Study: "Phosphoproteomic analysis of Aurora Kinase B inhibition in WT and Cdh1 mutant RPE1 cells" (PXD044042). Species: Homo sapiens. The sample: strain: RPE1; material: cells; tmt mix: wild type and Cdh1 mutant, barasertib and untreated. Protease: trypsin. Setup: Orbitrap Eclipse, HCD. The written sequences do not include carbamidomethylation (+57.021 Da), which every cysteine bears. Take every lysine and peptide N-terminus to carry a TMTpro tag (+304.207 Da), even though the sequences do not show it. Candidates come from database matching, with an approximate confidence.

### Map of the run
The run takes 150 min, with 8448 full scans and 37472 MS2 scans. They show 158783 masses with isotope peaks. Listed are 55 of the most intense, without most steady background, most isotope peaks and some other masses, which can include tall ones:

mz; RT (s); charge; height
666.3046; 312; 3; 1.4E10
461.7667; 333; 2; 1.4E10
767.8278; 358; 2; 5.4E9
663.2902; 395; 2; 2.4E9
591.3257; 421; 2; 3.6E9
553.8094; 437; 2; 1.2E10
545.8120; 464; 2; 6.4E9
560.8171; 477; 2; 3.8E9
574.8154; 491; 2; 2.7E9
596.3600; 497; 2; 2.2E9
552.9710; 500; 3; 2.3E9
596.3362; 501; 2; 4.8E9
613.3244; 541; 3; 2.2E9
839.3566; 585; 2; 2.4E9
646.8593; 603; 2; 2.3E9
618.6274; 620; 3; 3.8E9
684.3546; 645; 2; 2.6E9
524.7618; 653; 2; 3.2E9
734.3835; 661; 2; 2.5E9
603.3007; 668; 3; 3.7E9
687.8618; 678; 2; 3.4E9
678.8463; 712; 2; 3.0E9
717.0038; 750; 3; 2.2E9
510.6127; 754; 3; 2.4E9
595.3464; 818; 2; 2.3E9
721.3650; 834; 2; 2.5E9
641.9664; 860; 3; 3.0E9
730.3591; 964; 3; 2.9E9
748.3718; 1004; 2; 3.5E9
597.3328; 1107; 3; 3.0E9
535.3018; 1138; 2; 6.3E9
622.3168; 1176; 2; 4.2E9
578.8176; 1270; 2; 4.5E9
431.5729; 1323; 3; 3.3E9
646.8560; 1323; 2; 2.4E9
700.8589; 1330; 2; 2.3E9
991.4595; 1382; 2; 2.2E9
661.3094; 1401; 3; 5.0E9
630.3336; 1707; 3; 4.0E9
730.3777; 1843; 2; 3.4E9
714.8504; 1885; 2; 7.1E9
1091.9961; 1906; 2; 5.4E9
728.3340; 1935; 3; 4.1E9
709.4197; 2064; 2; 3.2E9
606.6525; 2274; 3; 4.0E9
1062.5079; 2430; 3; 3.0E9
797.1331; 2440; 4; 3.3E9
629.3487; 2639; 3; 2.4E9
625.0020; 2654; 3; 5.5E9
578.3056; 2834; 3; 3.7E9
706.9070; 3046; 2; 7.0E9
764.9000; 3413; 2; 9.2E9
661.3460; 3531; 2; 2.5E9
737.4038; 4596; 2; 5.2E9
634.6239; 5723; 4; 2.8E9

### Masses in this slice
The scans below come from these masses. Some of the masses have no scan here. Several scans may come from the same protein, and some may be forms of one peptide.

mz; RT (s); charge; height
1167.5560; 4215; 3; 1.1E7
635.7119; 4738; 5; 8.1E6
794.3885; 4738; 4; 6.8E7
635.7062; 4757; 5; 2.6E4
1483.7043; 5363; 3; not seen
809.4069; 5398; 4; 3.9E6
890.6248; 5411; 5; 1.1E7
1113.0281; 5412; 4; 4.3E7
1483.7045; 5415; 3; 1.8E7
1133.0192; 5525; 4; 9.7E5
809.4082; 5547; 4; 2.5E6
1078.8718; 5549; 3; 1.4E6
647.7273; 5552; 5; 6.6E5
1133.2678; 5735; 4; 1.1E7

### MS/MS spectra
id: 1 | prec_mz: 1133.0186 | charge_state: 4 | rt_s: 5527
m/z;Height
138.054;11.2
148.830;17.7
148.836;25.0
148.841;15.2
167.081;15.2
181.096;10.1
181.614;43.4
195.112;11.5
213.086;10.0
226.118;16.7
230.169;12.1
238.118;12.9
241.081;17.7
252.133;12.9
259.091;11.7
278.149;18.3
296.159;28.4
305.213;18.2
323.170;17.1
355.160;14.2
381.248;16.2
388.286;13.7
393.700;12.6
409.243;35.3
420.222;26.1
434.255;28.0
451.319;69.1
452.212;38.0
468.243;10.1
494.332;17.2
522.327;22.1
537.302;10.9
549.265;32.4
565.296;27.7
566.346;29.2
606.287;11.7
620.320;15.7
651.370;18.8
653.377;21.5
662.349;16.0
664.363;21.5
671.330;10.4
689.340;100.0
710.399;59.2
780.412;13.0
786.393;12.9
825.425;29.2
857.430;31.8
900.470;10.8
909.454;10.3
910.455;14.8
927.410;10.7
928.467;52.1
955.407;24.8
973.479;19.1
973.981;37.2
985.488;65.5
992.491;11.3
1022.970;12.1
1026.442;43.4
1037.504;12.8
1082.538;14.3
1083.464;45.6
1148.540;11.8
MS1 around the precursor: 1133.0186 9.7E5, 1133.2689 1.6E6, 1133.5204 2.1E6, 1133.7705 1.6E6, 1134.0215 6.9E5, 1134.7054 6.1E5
Candidates: {"EGES[+79.9663]PAAGPPPQELVEEEPSAPPTLLEEET[+79.9663]EDGSDK": "high"}
Source protein: Proline-, glutamic acid- and leucine-rich protein 1 (PELP1, Q8IZL8)
Ion assignments:
| m/z | ion |
|---|---|
| 195.112 | PP internal |
| 226.118 | PQ internal |
| 241.081 | EE-H2O internal |
| 252.133 | GPP internal |
| 259.091 | EE internal |
| 278.149 | PPT-H2O internal |
| 296.159 | PPT internal |
| 305.213 | cleaved tag |
| 323.170 | PPQ internal |
| 355.160 | PQE internal |
| 409.243 | PPTL internal |
| 420.222 | PPPQ internal |
| 434.255 | b1 |
| 451.319 | y1 |
| 452.212 | PPQE internal |
| 468.243 | PQEL internal |
| 522.327 | PPTLL internal |
| 549.265 | PPPQE internal |
| 565.296 | PPQEL internal |
| 566.346 | y2 |
| 620.320 | b3 |
| 651.370 | PPTLLE internal |
| 653.377 | y3 |
| 662.349 | PPPQEL internal |
| 664.363 | PPQELV internal |
| 689.340 | b4-H3PO4 |
| 710.399 | y4 |
| 786.393 | b5-H3PO4 |
| 825.425 | y5 |
| 857.430 | b6-H3PO4 |
| 927.410 | a6 |
| 928.467 | b7-H3PO4 |
| 955.407 | b6 |
| 973.479 | y15-H3PO4^2+ |
| 973.981 | y15-H3PO4^2+ isotope |
| 985.488 | b8-H3PO4 |
| 1026.442 | b7 |
| 1037.504 | y7-H3PO4 |
| 1082.538 | b9-H3PO4 |
| 1083.464 | b8 |

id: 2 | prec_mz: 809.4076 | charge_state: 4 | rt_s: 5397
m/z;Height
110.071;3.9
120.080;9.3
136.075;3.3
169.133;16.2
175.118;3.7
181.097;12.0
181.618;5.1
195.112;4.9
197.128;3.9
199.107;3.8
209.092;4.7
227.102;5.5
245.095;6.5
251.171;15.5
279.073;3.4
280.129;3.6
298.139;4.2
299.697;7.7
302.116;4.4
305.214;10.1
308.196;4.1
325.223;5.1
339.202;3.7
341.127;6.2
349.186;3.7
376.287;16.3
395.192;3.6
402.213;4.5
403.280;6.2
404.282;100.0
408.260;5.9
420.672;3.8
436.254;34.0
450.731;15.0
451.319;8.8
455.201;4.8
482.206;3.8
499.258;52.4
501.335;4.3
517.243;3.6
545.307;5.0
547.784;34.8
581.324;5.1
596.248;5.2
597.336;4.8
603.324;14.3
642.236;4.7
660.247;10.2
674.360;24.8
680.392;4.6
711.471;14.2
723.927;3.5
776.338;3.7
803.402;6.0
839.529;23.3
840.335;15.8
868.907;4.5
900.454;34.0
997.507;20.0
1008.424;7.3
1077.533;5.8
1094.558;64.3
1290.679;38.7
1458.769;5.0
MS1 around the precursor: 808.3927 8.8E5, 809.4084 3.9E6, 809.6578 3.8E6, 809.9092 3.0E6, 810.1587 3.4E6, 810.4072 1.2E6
Candidates: {"VPPLQPM[+15.9949]GPTCPT[+79.9663]PAPVPPPEAPSPFR": "high", "VPPLQPM[+15.9949]GPT[+79.9663]CPTPAPVPPPEAPSPFR": "very low"}
Source protein: Proline-, glutamic acid- and leucine-rich protein 1 (PELP1, Q8IZL8)
Ion assignments, taking the likeliest candidate:
| m/z | ion |
|---|---|
| 120.080 | immonium F |
| 169.133 | PV-CO internal |
| 175.118 | y1 |
| 181.097 | PT-H2O internal |
| 195.112 | PP internal |
| 197.128 | PV internal |
| 199.107 | PT internal |
| 209.092 | PE-H2O internal |
| 227.102 | PE internal |
| 245.095 | PM[+15.9949] internal |
| 279.073 | PT[+79.9663] internal |
| 280.129 | PEA-H2O internal |
| 298.139 | PEA internal |
| 302.116 | PM[+15.9949]G internal |
| 305.214 | cleaved tag |
| 308.196 | PPL internal |
| 339.202 | PLQ internal |
| 376.287 | a1 |
| 395.192 | PPEA internal |
| 404.282 | b1 |
| 436.254 | PPLQ internal |
| 450.731 | y8^2+ |
| 499.258 | y9^2+ |
| 501.335 | b2 |
| 547.784 | y10^2+ |
| 603.324 | y5 |
| 660.247 | PM[+15.9949]GPTC internal |
| 674.360 | y6 |
| 711.471 | b4 |
| 803.402 | y7 |
| 839.529 | b5 |
| 900.454 | y8 |
| 997.507 | y9 |
| 1077.533 | y10-NH3 |
| 1094.558 | y10 |
| 1290.679 | y12 |
| 1458.769 | y14 |

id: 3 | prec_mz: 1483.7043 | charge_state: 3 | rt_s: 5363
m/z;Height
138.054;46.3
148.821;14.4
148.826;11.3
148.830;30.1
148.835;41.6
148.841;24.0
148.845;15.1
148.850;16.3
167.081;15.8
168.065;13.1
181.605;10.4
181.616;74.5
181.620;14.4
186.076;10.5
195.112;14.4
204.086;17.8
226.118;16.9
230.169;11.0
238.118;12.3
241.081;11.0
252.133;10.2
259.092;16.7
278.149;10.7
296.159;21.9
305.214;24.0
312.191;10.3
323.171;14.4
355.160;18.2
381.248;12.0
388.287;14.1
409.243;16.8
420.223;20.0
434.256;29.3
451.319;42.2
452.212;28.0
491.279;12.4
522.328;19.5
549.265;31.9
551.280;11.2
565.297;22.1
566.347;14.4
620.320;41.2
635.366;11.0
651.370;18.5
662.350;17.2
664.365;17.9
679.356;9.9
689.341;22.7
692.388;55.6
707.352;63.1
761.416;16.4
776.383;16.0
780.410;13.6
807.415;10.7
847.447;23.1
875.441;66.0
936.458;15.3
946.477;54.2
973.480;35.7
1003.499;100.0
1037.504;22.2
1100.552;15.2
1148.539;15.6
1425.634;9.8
Relative to scan 1, the neutral mass is about 79.95 Da lighter. Shared peaks include that scan's b1, b3, y1 and y2. Moved by the same mass: that scan's b6 to 875.441, b7 to 946.477, b8 to 1003.499.
Candidates: {"EGESPAAGPPPQELVEEEPSAPPTLLEEETEDGS[+79.9663]DK": "high"}
Source protein: Proline-, glutamic acid- and leucine-rich protein 1 (PELP1, Q8IZL8)
Ion assignments:
| m/z | ion |
|---|---|
| 195.112 | PP internal |
| 226.118 | PQ internal |
| 241.081 | EE-H2O internal |
| 252.133 | GPP internal |
| 259.092 | EE internal |
| 278.149 | PPT-H2O internal |
| 296.159 | PPT internal |
| 305.214 | cleaved tag |
| 312.191 | PTL internal |
| 323.171 | PPQ internal |
| 355.160 | PQE internal |
| 409.243 | PPTL internal |
| 420.223 | PPPQ internal |
| 434.256 | b1 |
| 451.319 | y1 |
| 452.212 | PPQE internal |
| 491.279 | b2 |
| 522.328 | PPTLL internal |
| 549.265 | PPPQE internal |
| 551.280 | PSAPPT internal |
| 565.297 | PPQEL internal |
| 566.347 | y2 |
| 620.320 | b3 |
| 635.366 | y3-H3PO4 |
| 651.370 | PPTLLE internal |
| 662.350 | PPPQEL internal |
| 664.365 | PPQELV internal |
| 679.356 | a4 |
| 689.341 | b4-H2O |
| 692.388 | y4-H3PO4 |
| 707.352 | b4 |
| 807.415 | y5-H3PO4 |
| 847.447 | a6 |
| 875.441 | b6 |
| 936.458 | y6-H3PO4 |
| 946.477 | b7 |
| 973.480 | y15-H3PO4^2+ |
| 1003.499 | b8 |
| 1037.504 | y7-H3PO4 |
| 1100.552 | b9 |

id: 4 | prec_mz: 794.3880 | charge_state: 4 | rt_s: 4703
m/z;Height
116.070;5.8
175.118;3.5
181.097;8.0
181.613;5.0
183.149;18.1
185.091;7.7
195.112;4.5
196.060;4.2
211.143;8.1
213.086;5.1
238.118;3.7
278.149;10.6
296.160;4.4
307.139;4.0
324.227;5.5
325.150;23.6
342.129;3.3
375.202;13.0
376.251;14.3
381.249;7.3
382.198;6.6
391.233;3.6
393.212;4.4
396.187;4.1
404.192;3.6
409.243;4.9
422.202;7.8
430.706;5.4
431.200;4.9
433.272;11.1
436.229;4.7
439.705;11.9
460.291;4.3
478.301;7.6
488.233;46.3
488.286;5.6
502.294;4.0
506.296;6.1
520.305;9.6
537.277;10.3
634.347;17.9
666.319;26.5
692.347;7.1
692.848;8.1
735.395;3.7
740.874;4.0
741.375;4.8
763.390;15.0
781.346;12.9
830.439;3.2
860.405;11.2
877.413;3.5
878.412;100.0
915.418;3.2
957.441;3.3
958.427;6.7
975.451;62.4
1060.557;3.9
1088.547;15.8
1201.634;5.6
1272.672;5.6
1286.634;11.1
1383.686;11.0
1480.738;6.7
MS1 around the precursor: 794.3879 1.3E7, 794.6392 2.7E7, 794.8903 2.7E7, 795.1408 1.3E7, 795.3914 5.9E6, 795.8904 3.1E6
Candidates: {"AGSNEDPILAPSGT[+79.9663]PPPTIPPDETFGGR": "low", "AGSNEDPILAPS[+79.9663]GTPPPTIPPDETFGGR": "low"}
Source protein: Proline-, glutamic acid- and leucine-rich protein 1 (PELP1, Q8IZL8)
Ion assignments, taking the likeliest candidate:
| m/z | ion |
|---|---|
| 175.118 | y1 |
| 183.149 | PI-CO internal |
| 185.091 | PS internal |
| 195.112 | PP internal |
| 211.143 | PI internal |
| 213.086 | DP internal |
| 278.149 | PPT-H2O internal |
| 296.160 | PPT internal |
| 324.227 | PIL internal |
| 325.150 | y6-NH3^2+ |
| 342.129 | EDP internal |
| 376.251 | b1 |
| 393.212 | PPPT internal |
| 409.243 | PPTI internal |
| 433.272 | b2 |
| 436.229 | y4 |
| 439.705 | y8^2+ |
| 488.233 | y9^2+ |
| 502.294 | b3-H2O |
| 506.296 | PPPTI internal |
| 520.305 | b3 |
| 537.277 | y5 |
| 634.347 | b4 |
| 666.319 | y6 |
| 692.347 | y13^2+ |
| 692.848 | y13^2+ isotope |
| 735.395 | a5 |
| 740.874 | y14^2+ |
| 741.375 | y14^2+ isotope |
| 763.390 | b5 |
| 781.346 | y7 |
| 860.405 | b6-H2O |
| 878.412 | b6 |
| 1060.557 | a8 |
| 1088.547 | b8 |
| 1201.634 | b9 |
| 1272.672 | b10 |
| 1286.634 | y12 |
| 1383.686 | y13 |
| 1480.738 | y14 |

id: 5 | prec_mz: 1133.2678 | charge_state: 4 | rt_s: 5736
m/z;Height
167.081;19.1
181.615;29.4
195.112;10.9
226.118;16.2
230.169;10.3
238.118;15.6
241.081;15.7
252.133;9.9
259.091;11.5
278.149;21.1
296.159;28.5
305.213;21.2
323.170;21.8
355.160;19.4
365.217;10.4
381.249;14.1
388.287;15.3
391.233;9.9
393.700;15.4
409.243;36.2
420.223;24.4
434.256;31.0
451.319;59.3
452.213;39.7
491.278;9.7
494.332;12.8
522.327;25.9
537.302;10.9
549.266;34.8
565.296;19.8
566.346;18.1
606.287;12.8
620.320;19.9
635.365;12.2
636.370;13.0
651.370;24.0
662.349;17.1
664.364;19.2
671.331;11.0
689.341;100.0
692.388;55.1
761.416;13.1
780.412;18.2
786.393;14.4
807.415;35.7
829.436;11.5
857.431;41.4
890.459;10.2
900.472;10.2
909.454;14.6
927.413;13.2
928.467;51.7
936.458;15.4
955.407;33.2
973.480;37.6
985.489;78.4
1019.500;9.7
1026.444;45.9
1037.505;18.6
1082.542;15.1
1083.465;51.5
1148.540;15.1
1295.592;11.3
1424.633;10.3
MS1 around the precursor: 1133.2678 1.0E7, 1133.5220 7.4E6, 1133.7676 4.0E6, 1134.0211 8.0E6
Candidates: {"EGES[+79.9663]PAAGPPPQELVEEEPSAPPTLLEEETEDGS[+79.9663]DK via the M+1 peak": "moderate", "EGES[+79.9663]PAAGPPPQ[+0.9840]ELVEEEPSAPPTLLEEETEDGS[+79.9663]DK": "very low"}
Source protein: Proline-, glutamic acid- and leucine-rich protein 1 (PELP1, Q8IZL8)
Ion assignments, taking the likeliest candidate:
| m/z | ion |
|---|---|
| 195.112 | PP internal |
| 226.118 | PQ internal |
| 241.081 | EE-H2O internal |
| 252.133 | GPP internal |
| 259.091 | EE internal |
| 278.149 | PPT-H2O internal |
| 296.159 | PPT internal |
| 305.213 | cleaved tag |
| 323.170 | PPQ internal |
| 355.160 | PQE internal |
| 409.243 | PPTL internal |
| 420.223 | PPPQ internal |
| 434.256 | b1 |
| 451.319 | y1 |
| 452.213 | PPQE internal |
| 491.278 | b2 |
| 522.327 | PPTLL internal |
| 549.266 | PPPQE internal |
| 565.296 | PPQEL internal |
| 566.346 | y2 |
| 620.320 | b3 |
| 635.365 | y3-H3PO4 |
| 636.370 | y3-H3PO4 isotope |
| 651.370 | PPTLLE internal |
| 662.349 | PPPQEL internal |
| 664.364 | PPQELV internal |
| 689.341 | b4-H3PO4 |
| 692.388 | y4-H3PO4 |
| 786.393 | b5-H3PO4 |
| 807.415 | y5-H3PO4 |
| 857.431 | b6-H3PO4 |
| 927.413 | a6 |
| 928.467 | b7-H3PO4 |
| 936.458 | y6-H3PO4 |
| 955.407 | b6 |
| 973.480 | y15-H3PO4^2+ |
| 985.489 | b8-H3PO4 |
| 1026.444 | b7 |
| 1037.505 | y7-H3PO4 |
| 1082.542 | b9-H3PO4 |
| 1083.465 | b8 |
| 1295.592 | y9-H3PO4 |
| 1424.633 | y10-H3PO4 |

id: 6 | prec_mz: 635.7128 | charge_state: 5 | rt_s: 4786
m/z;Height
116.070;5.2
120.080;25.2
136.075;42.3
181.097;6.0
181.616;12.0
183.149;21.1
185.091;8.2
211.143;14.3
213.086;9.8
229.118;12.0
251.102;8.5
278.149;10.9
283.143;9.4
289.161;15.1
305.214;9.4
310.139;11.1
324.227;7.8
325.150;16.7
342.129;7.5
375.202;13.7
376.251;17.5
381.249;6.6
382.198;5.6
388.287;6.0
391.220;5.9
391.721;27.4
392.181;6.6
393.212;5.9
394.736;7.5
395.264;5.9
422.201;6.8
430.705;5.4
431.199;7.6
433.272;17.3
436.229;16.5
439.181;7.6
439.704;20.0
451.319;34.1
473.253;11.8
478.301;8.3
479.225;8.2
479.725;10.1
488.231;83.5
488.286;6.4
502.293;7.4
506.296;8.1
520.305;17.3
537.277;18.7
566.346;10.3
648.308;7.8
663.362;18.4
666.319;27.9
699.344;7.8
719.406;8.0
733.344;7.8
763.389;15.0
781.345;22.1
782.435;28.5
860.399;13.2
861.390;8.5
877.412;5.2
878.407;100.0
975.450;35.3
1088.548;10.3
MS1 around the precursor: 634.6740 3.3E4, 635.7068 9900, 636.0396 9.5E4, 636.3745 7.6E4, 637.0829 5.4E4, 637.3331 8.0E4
Candidates: {"AGSNEDPILAPSGT[+79.9663]PPPTIPPDETFGGR": "low", "AGSNEDPILAPS[+79.9663]GTPPPTIPPDETFGGR": "very low", "AGSNEDPILAPSGTPPPT[+79.9663]IPPDETFGGR": "very low", "AGS[+79.9663]NEDPILAPSGTPPPTIPPDETFGGR": "very low"}
Source protein: Proline-, glutamic acid- and leucine-rich protein 1 (PELP1, Q8IZL8)
Ion assignments, taking the likeliest candidate:
| m/z | ion |
|---|---|
| 120.080 | immonium F |
| 183.149 | PI-CO internal |
| 185.091 | PS internal |
| 211.143 | PI internal |
| 213.086 | DP internal |
| 289.161 | y3 |
| 305.214 | cleaved tag |
| 310.139 | PPD internal |
| 324.227 | PIL internal |
| 325.150 | y6-NH3^2+ |
| 342.129 | EDP internal |
| 376.251 | b1 |
| 393.212 | PPPT internal |
| 395.264 | PILA internal |
| 433.272 | b2 |
| 436.229 | y4 |
| 439.181 | PPDE internal |
| 439.704 | y8^2+ |
| 479.225 | y9-H2O^2+ |
| 488.231 | y9^2+ |
| 502.293 | b3-H2O |
| 506.296 | PPPTI internal |
| 520.305 | b3 |
| 537.277 | y5 |
| 648.308 | y6-H2O |
| 666.319 | y6 |
| 763.389 | b5 |
| 781.345 | y7 |
| 860.399 | b6-H2O |
| 861.390 | b6-NH3 |
| 878.407 | b6 |
| 975.450 | y9 |
| 1088.548 | b8 |

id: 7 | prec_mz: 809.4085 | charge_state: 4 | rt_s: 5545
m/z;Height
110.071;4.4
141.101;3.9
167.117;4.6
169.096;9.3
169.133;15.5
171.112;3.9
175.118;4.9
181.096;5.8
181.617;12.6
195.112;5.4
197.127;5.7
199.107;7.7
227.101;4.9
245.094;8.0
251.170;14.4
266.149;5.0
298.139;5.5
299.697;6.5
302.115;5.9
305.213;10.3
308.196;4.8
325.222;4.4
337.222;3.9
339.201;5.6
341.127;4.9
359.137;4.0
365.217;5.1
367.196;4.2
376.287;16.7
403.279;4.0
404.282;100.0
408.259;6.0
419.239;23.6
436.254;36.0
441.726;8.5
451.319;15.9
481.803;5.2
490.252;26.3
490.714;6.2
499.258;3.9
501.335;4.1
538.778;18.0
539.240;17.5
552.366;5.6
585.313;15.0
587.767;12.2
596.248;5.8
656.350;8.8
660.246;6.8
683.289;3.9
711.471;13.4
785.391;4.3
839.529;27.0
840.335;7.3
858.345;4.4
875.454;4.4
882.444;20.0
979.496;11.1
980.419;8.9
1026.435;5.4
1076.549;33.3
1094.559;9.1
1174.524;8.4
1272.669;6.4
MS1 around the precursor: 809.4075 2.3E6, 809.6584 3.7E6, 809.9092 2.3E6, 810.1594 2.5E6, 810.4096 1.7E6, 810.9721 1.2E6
The same precursor as scan 2, but 2 min later. A modification may sit on another residue here, which would move the fragments between the two sites. The peaks in common include scan 2's b1, b2, b4, b5 and y1.
Candidates: {"VPPLQPM[+15.9949]GPTCPTPAPVPPPEAPS[+79.9663]PFR": "very high"}
Source protein: Proline-, glutamic acid- and leucine-rich protein 1 (PELP1, Q8IZL8)
Ion assignments:
| m/z | ion |
|---|---|
| 141.101 | PA-CO internal |
| 167.117 | PP-CO internal |
| 169.096 | PA internal |
| 169.133 | PV-CO internal |
| 171.112 | PT-CO internal |
| 175.118 | y1 |
| 181.096 | PT-H2O internal |
| 195.112 | PP internal |
| 197.127 | PV internal |
| 199.107 | PT internal |
| 227.101 | PE internal |
| 245.094 | PM[+15.9949] internal |
| 266.149 | PAP internal |
| 298.139 | PEA internal |
| 302.115 | PM[+15.9949]G internal |
| 305.213 | cleaved tag |
| 308.196 | PPL internal |
| 339.201 | PLQ internal |
| 341.127 | PTC-H2O internal |
| 359.137 | PTC internal |
| 365.217 | PAPV internal |
| 367.196 | PTPA internal |
| 376.287 | a1 |
| 404.282 | b1 |
| 419.239 | y3 |
| 436.254 | PPLQ internal |
| 441.726 | y8-H3PO4^2+ |
| 490.252 | y9-H3PO4^2+ |
| 490.714 | y8^2+ |
| 501.335 | b2 |
| 538.778 | y10-H3PO4^2+ |
| 539.240 | y9^2+ |
| 585.313 | y5-H3PO4 |
| 587.767 | y10^2+ |
| 656.350 | y6-H3PO4 |
| 660.246 | PM[+15.9949]GPTC internal |
| 683.289 | y5 |
| 711.471 | b4 |
| 785.391 | y7-H3PO4 |
| 839.529 | b5 |
| 882.444 | y8-H3PO4 |
| 979.496 | y9-H3PO4 |
| 980.419 | y8 |
| 1076.549 | y10-H3PO4 |
| 1174.524 | y10 |
| 1272.669 | y12-H3PO4 |

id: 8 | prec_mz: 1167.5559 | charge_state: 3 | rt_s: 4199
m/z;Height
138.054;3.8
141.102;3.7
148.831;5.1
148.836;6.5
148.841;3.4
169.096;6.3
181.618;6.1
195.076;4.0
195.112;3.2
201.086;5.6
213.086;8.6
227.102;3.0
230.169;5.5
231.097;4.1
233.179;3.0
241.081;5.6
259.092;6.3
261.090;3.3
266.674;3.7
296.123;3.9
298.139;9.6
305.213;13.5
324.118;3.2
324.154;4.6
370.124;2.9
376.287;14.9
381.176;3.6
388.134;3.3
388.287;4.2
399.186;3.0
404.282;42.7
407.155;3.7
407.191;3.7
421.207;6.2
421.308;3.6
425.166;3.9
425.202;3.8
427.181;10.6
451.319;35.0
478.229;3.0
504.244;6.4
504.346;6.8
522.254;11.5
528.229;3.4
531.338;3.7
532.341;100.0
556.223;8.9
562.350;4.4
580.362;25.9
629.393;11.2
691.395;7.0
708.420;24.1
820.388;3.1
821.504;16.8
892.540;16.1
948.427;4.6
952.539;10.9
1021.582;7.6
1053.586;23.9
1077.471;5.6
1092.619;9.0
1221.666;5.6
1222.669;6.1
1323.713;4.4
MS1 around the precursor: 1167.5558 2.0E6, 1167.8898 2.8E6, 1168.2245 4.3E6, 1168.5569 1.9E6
Candidates: {"VQPPPETPAEEEMET[+79.9663]ETEAEALQEK": "low", "VQPPPETPAEEEMETET[+79.9663]EAEALQEK": "low"}
Source protein: Proline-, glutamic acid- and leucine-rich protein 1 (PELP1, Q8IZL8)
Ion assignments, taking the likeliest candidate:
| m/z | ion |
|---|---|
| 141.102 | PA-CO internal |
| 169.096 | PA internal |
| 195.112 | PP internal |
| 201.086 | AE internal |
| 213.086 | ET-H2O internal |
| 227.102 | PE internal |
| 231.097 | ET internal |
| 241.081 | EE-H2O internal |
| 259.092 | EE internal |
| 261.090 | EM internal |
| 298.139 | PAE internal |
| 305.213 | cleaved tag |
| 324.154 | PPE internal |
| 370.124 | EEE-H2O internal |
| 376.287 | a1 |
| 388.134 | EEE internal |
| 399.186 | ETPA internal |
| 404.282 | b1 |
| 421.207 | PPPE internal |
| 425.202 | PPET internal |
| 427.181 | PAEE internal |
| 451.319 | y1 |
| 504.346 | a2 |
| 522.254 | PPPET internal |
| 532.341 | b2 |
| 556.223 | PAEEE internal |
| 562.350 | y2-H2O |
| 580.362 | y2 |
| 629.393 | b3 |
| 691.395 | y3-NH3 |
| 708.420 | y3 |
| 821.504 | y4 |
| 892.540 | y5 |
| 952.539 | b6 |
| 1021.582 | y6 |
| 1053.586 | b7 |
| 1092.619 | y7 |
| 1221.666 | b9 |
| 1222.669 | b9 isotope |

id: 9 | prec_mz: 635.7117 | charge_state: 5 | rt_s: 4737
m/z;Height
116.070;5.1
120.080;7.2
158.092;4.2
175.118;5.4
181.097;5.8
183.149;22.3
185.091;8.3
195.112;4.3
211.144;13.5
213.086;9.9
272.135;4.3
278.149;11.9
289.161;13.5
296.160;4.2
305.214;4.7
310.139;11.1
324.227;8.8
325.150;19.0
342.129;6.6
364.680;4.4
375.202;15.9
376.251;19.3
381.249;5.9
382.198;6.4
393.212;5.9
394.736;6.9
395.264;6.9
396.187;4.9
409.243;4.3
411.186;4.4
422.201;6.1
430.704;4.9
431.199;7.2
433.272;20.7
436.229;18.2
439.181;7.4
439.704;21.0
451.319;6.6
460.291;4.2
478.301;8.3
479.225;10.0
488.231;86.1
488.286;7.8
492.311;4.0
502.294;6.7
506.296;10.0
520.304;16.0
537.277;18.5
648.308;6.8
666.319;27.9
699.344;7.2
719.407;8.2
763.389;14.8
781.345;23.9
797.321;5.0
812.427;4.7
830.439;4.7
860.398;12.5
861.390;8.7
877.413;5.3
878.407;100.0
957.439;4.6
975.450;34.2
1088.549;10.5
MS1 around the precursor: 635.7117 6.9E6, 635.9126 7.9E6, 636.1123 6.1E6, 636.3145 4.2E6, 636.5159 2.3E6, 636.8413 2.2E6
Candidates: {"AGSNEDPILAPSGT[+79.9663]PPPTIPPDETFGGR": "low", "AGSNEDPILAPS[+79.9663]GTPPPTIPPDETFGGR": "very low", "AGSNEDPILAPSGTPPPT[+79.9663]IPPDETFGGR": "very low"}
Source protein: Proline-, glutamic acid- and leucine-rich protein 1 (PELP1, Q8IZL8)
Ion assignments, taking the likeliest candidate:
| m/z | ion |
|---|---|
| 120.080 | immonium F |
| 158.092 | y1-NH3 |
| 175.118 | y1 |
| 183.149 | PI-CO internal |
| 185.091 | PS internal |
| 195.112 | PP internal |
| 211.144 | PI internal |
| 213.086 | DP internal |
| 272.135 | y3-NH3 |
| 278.149 | PPT-H2O internal |
| 289.161 | y3 |
| 296.160 | PPT internal |
| 305.214 | cleaved tag |
| 310.139 | PPD internal |
| 324.227 | PIL internal |
| 325.150 | y6-NH3^2+ |
| 342.129 | EDP internal |
| 376.251 | b1 |
| 393.212 | PPPT internal |
| 395.264 | PILA internal |
| 409.243 | PPTI internal |
| 433.272 | b2 |
| 436.229 | y4 |
| 439.181 | PPDE internal |
| 439.704 | y8^2+ |
| 479.225 | y9-H2O^2+ |
| 488.231 | y9^2+ |
| 492.311 | a3 |
| 502.294 | b3-H2O |
| 506.296 | PPPTI internal |
| 520.304 | b3 |
| 537.277 | y5 |
| 648.308 | y6-H2O |
| 666.319 | y6 |
| 763.389 | b5 |
| 781.345 | y7 |
| 860.398 | b6-H2O |
| 861.390 | b6-NH3 |
| 878.407 | b6 |
| 957.439 | y9-H2O |
| 975.450 | y9 |
| 1088.549 | b8 |

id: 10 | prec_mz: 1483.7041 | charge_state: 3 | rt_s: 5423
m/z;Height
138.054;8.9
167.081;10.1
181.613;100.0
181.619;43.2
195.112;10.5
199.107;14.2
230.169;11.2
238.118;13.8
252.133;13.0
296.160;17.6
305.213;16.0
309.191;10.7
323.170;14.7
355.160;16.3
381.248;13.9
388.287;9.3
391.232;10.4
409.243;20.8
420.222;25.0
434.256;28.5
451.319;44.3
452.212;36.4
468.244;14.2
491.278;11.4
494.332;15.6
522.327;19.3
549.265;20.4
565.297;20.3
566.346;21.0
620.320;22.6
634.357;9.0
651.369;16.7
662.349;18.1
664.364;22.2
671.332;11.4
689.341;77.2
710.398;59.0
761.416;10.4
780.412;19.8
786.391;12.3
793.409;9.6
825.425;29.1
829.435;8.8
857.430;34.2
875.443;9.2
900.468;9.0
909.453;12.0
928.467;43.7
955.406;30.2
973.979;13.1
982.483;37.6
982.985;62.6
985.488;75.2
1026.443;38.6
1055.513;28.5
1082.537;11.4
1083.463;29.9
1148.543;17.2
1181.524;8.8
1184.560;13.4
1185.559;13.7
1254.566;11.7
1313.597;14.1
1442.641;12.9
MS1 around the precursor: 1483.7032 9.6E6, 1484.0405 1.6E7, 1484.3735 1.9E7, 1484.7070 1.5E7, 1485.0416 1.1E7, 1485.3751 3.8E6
Same precursor as scan 3. A modification may sit on another residue here, which would move the fragments between the two sites. The peaks in common include that scan's b1, b2, b3, y1 and y2.
Candidates: {"EGES[+79.9663]PAAGPPPQELVEEEPSAPPTLLEEETEDGSDK": "very high"}
Source protein: Proline-, glutamic acid- and leucine-rich protein 1 (PELP1, Q8IZL8)
Ion assignments:
| m/z | ion |
|---|---|
| 195.112 | PP internal |
| 199.107 | PT internal |
| 252.133 | GPP internal |
| 296.160 | PPT internal |
| 305.213 | cleaved tag |
| 323.170 | PPQ internal |
| 355.160 | PQE internal |
| 409.243 | PPTL internal |
| 420.222 | PPPQ internal |
| 434.256 | b1 |
| 451.319 | y1 |
| 452.212 | PPQE internal |
| 468.244 | PQEL internal |
| 491.278 | b2 |
| 522.327 | PPTLL internal |
| 549.265 | PPPQE internal |
| 565.297 | PPQEL internal |
| 566.346 | y2 |
| 620.320 | b3 |
| 651.369 | PPTLLE internal |
| 662.349 | PPPQEL internal |
| 664.364 | PPQELV internal |
| 689.341 | b4-H3PO4 |
| 710.398 | y4 |
| 786.391 | b5-H3PO4 |
| 825.425 | y5 |
| 857.430 | b6-H3PO4 |
| 928.467 | b7-H3PO4 |
| 955.406 | b6 |
| 973.979 | y15-NH3^2+ |
| 982.483 | y15^2+ |
| 982.985 | y15^2+ isotope |
| 985.488 | b8-H3PO4 |
| 1026.443 | b7 |
| 1055.513 | y7 |
| 1082.537 | b9-H3PO4 |
| 1083.463 | b8 |
| 1184.560 | y8 |
| 1185.559 | y8 isotope |
| 1313.597 | y9 |
| 1442.641 | y10 |

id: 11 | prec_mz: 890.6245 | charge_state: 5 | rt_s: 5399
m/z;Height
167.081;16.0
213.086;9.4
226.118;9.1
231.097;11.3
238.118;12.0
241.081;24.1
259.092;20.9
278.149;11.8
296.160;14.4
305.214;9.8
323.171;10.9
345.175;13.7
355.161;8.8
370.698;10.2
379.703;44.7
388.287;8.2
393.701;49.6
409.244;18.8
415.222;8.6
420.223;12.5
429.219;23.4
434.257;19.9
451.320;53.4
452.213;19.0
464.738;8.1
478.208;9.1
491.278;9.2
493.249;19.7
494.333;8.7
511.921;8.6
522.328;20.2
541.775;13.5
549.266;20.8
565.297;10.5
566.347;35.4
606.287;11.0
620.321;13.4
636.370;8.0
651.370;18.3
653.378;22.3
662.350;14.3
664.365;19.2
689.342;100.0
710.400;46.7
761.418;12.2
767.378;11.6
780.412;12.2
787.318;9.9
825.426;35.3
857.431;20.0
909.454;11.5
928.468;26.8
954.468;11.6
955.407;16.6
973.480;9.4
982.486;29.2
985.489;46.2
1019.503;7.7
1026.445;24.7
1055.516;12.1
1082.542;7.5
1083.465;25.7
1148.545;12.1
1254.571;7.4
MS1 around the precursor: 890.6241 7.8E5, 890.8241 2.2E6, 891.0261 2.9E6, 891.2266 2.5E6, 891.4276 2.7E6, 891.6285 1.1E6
The same neutral mass as scan 10, in a different charge state and at about the same time. The peaks in common include that scan's b7, b8, y1, y2, y4, y5, y7 and y15^2+.
Candidates: {"EGES[+79.9663]PAAGPPPQELVEEEPSAPPTLLEEETEDGSDK": "high"}
Source protein: Proline-, glutamic acid- and leucine-rich protein 1 (PELP1, Q8IZL8)
Ion assignments:
| m/z | ion |
|---|---|
| 213.086 | ET-H2O internal |
| 226.118 | PQ internal |
| 231.097 | ET internal |
| 241.081 | EE-H2O internal |
| 259.092 | EE internal |
| 278.149 | PPT-H2O internal |
| 296.160 | PPT internal |
| 305.214 | cleaved tag |
| 323.171 | PPQ internal |
| 355.161 | PQE internal |
| 409.244 | PPTL internal |
| 420.223 | PPPQ internal |
| 434.257 | b1 |
| 451.320 | y1 |
| 452.213 | PPQE internal |
| 491.278 | b2 |
| 522.328 | PPTLL internal |
| 549.266 | PPPQE internal |
| 565.297 | PPQEL internal |
| 566.347 | y2 |
| 620.321 | b3 |
| 651.370 | PPTLLE internal |
| 653.378 | y3 |
| 662.350 | PPPQEL internal |
| 664.365 | PPQELV internal |
| 689.342 | b4-H3PO4 |
| 710.400 | y4 |
| 787.318 | b4 |
| 825.426 | y5 |
| 857.431 | b6-H3PO4 |
| 928.468 | b7-H3PO4 |
| 954.468 | y6 |
| 955.407 | b6 |
| 973.480 | y15-H2O^2+ |
| 982.486 | y15^2+ |
| 985.489 | b8-H3PO4 |
| 1026.445 | b7 |
| 1055.516 | y7 |
| 1082.542 | b9-H3PO4 |
| 1083.465 | b8 |

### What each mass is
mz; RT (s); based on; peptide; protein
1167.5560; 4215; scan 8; VQPPPETPAEEEMET[+79.9663]ETEAEALQEK (site uncertain); PELP1
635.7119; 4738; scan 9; AGSNEDPILAPSGT[+79.9663]PPPTIPPDETFGGR (site uncertain); PELP1
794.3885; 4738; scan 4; AGSNEDPILAPSGT[+79.9663]PPPTIPPDETFGGR (site uncertain); PELP1
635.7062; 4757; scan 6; AGSNEDPILAPSGT[+79.9663]PPPTIPPDETFGGR (site uncertain); PELP1
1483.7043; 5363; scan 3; EGESPAAGPPPQELVEEEPSAPPTLLEEETEDGS[+79.9663]DK; PELP1
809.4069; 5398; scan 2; VPPLQPM[+15.9949]GPTCPT[+79.9663]PAPVPPPEAPSPFR (site uncertain); PELP1
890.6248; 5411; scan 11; EGES[+79.9663]PAAGPPPQELVEEEPSAPPTLLEEETEDGSDK; PELP1
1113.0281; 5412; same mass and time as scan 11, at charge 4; EGES[+79.9663]PAAGPPPQELVEEEPSAPPTLLEEETEDGSDK; PELP1
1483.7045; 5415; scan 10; EGES[+79.9663]PAAGPPPQELVEEEPSAPPTLLEEETEDGSDK; PELP1
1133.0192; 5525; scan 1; EGES[+79.9663]PAAGPPPQELVEEEPSAPPTLLEEET[+79.9663]EDGSDK; PELP1
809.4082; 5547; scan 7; VPPLQPM[+15.9949]GPTCPTPAPVPPPEAPS[+79.9663]PFR; PELP1
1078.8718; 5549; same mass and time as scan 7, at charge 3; VPPLQPM[+15.9949]GPTCPTPAPVPPPEAPS[+79.9663]PFR; PELP1
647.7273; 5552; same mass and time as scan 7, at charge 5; VPPLQPM[+15.9949]GPTCPTPAPVPPPEAPS[+79.9663]PFR; PELP1
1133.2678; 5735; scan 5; EGES[+79.9663]PAAGPPPQELVEEEPSAPPTLLEEETEDGS[+79.9663]DK via the M+1 peak (uncertain); PELP1

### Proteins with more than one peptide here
- Scans 1, 2, 3, 4, 5, 6, 7, 8, 9, 10 and 11: 4 peptides of Proline-, glutamic acid- and leucine-rich protein 1 (PELP1, Q8IZL8). These scans cover residues 635-661, 732-759 and 1040-1100 of its 1130 residues.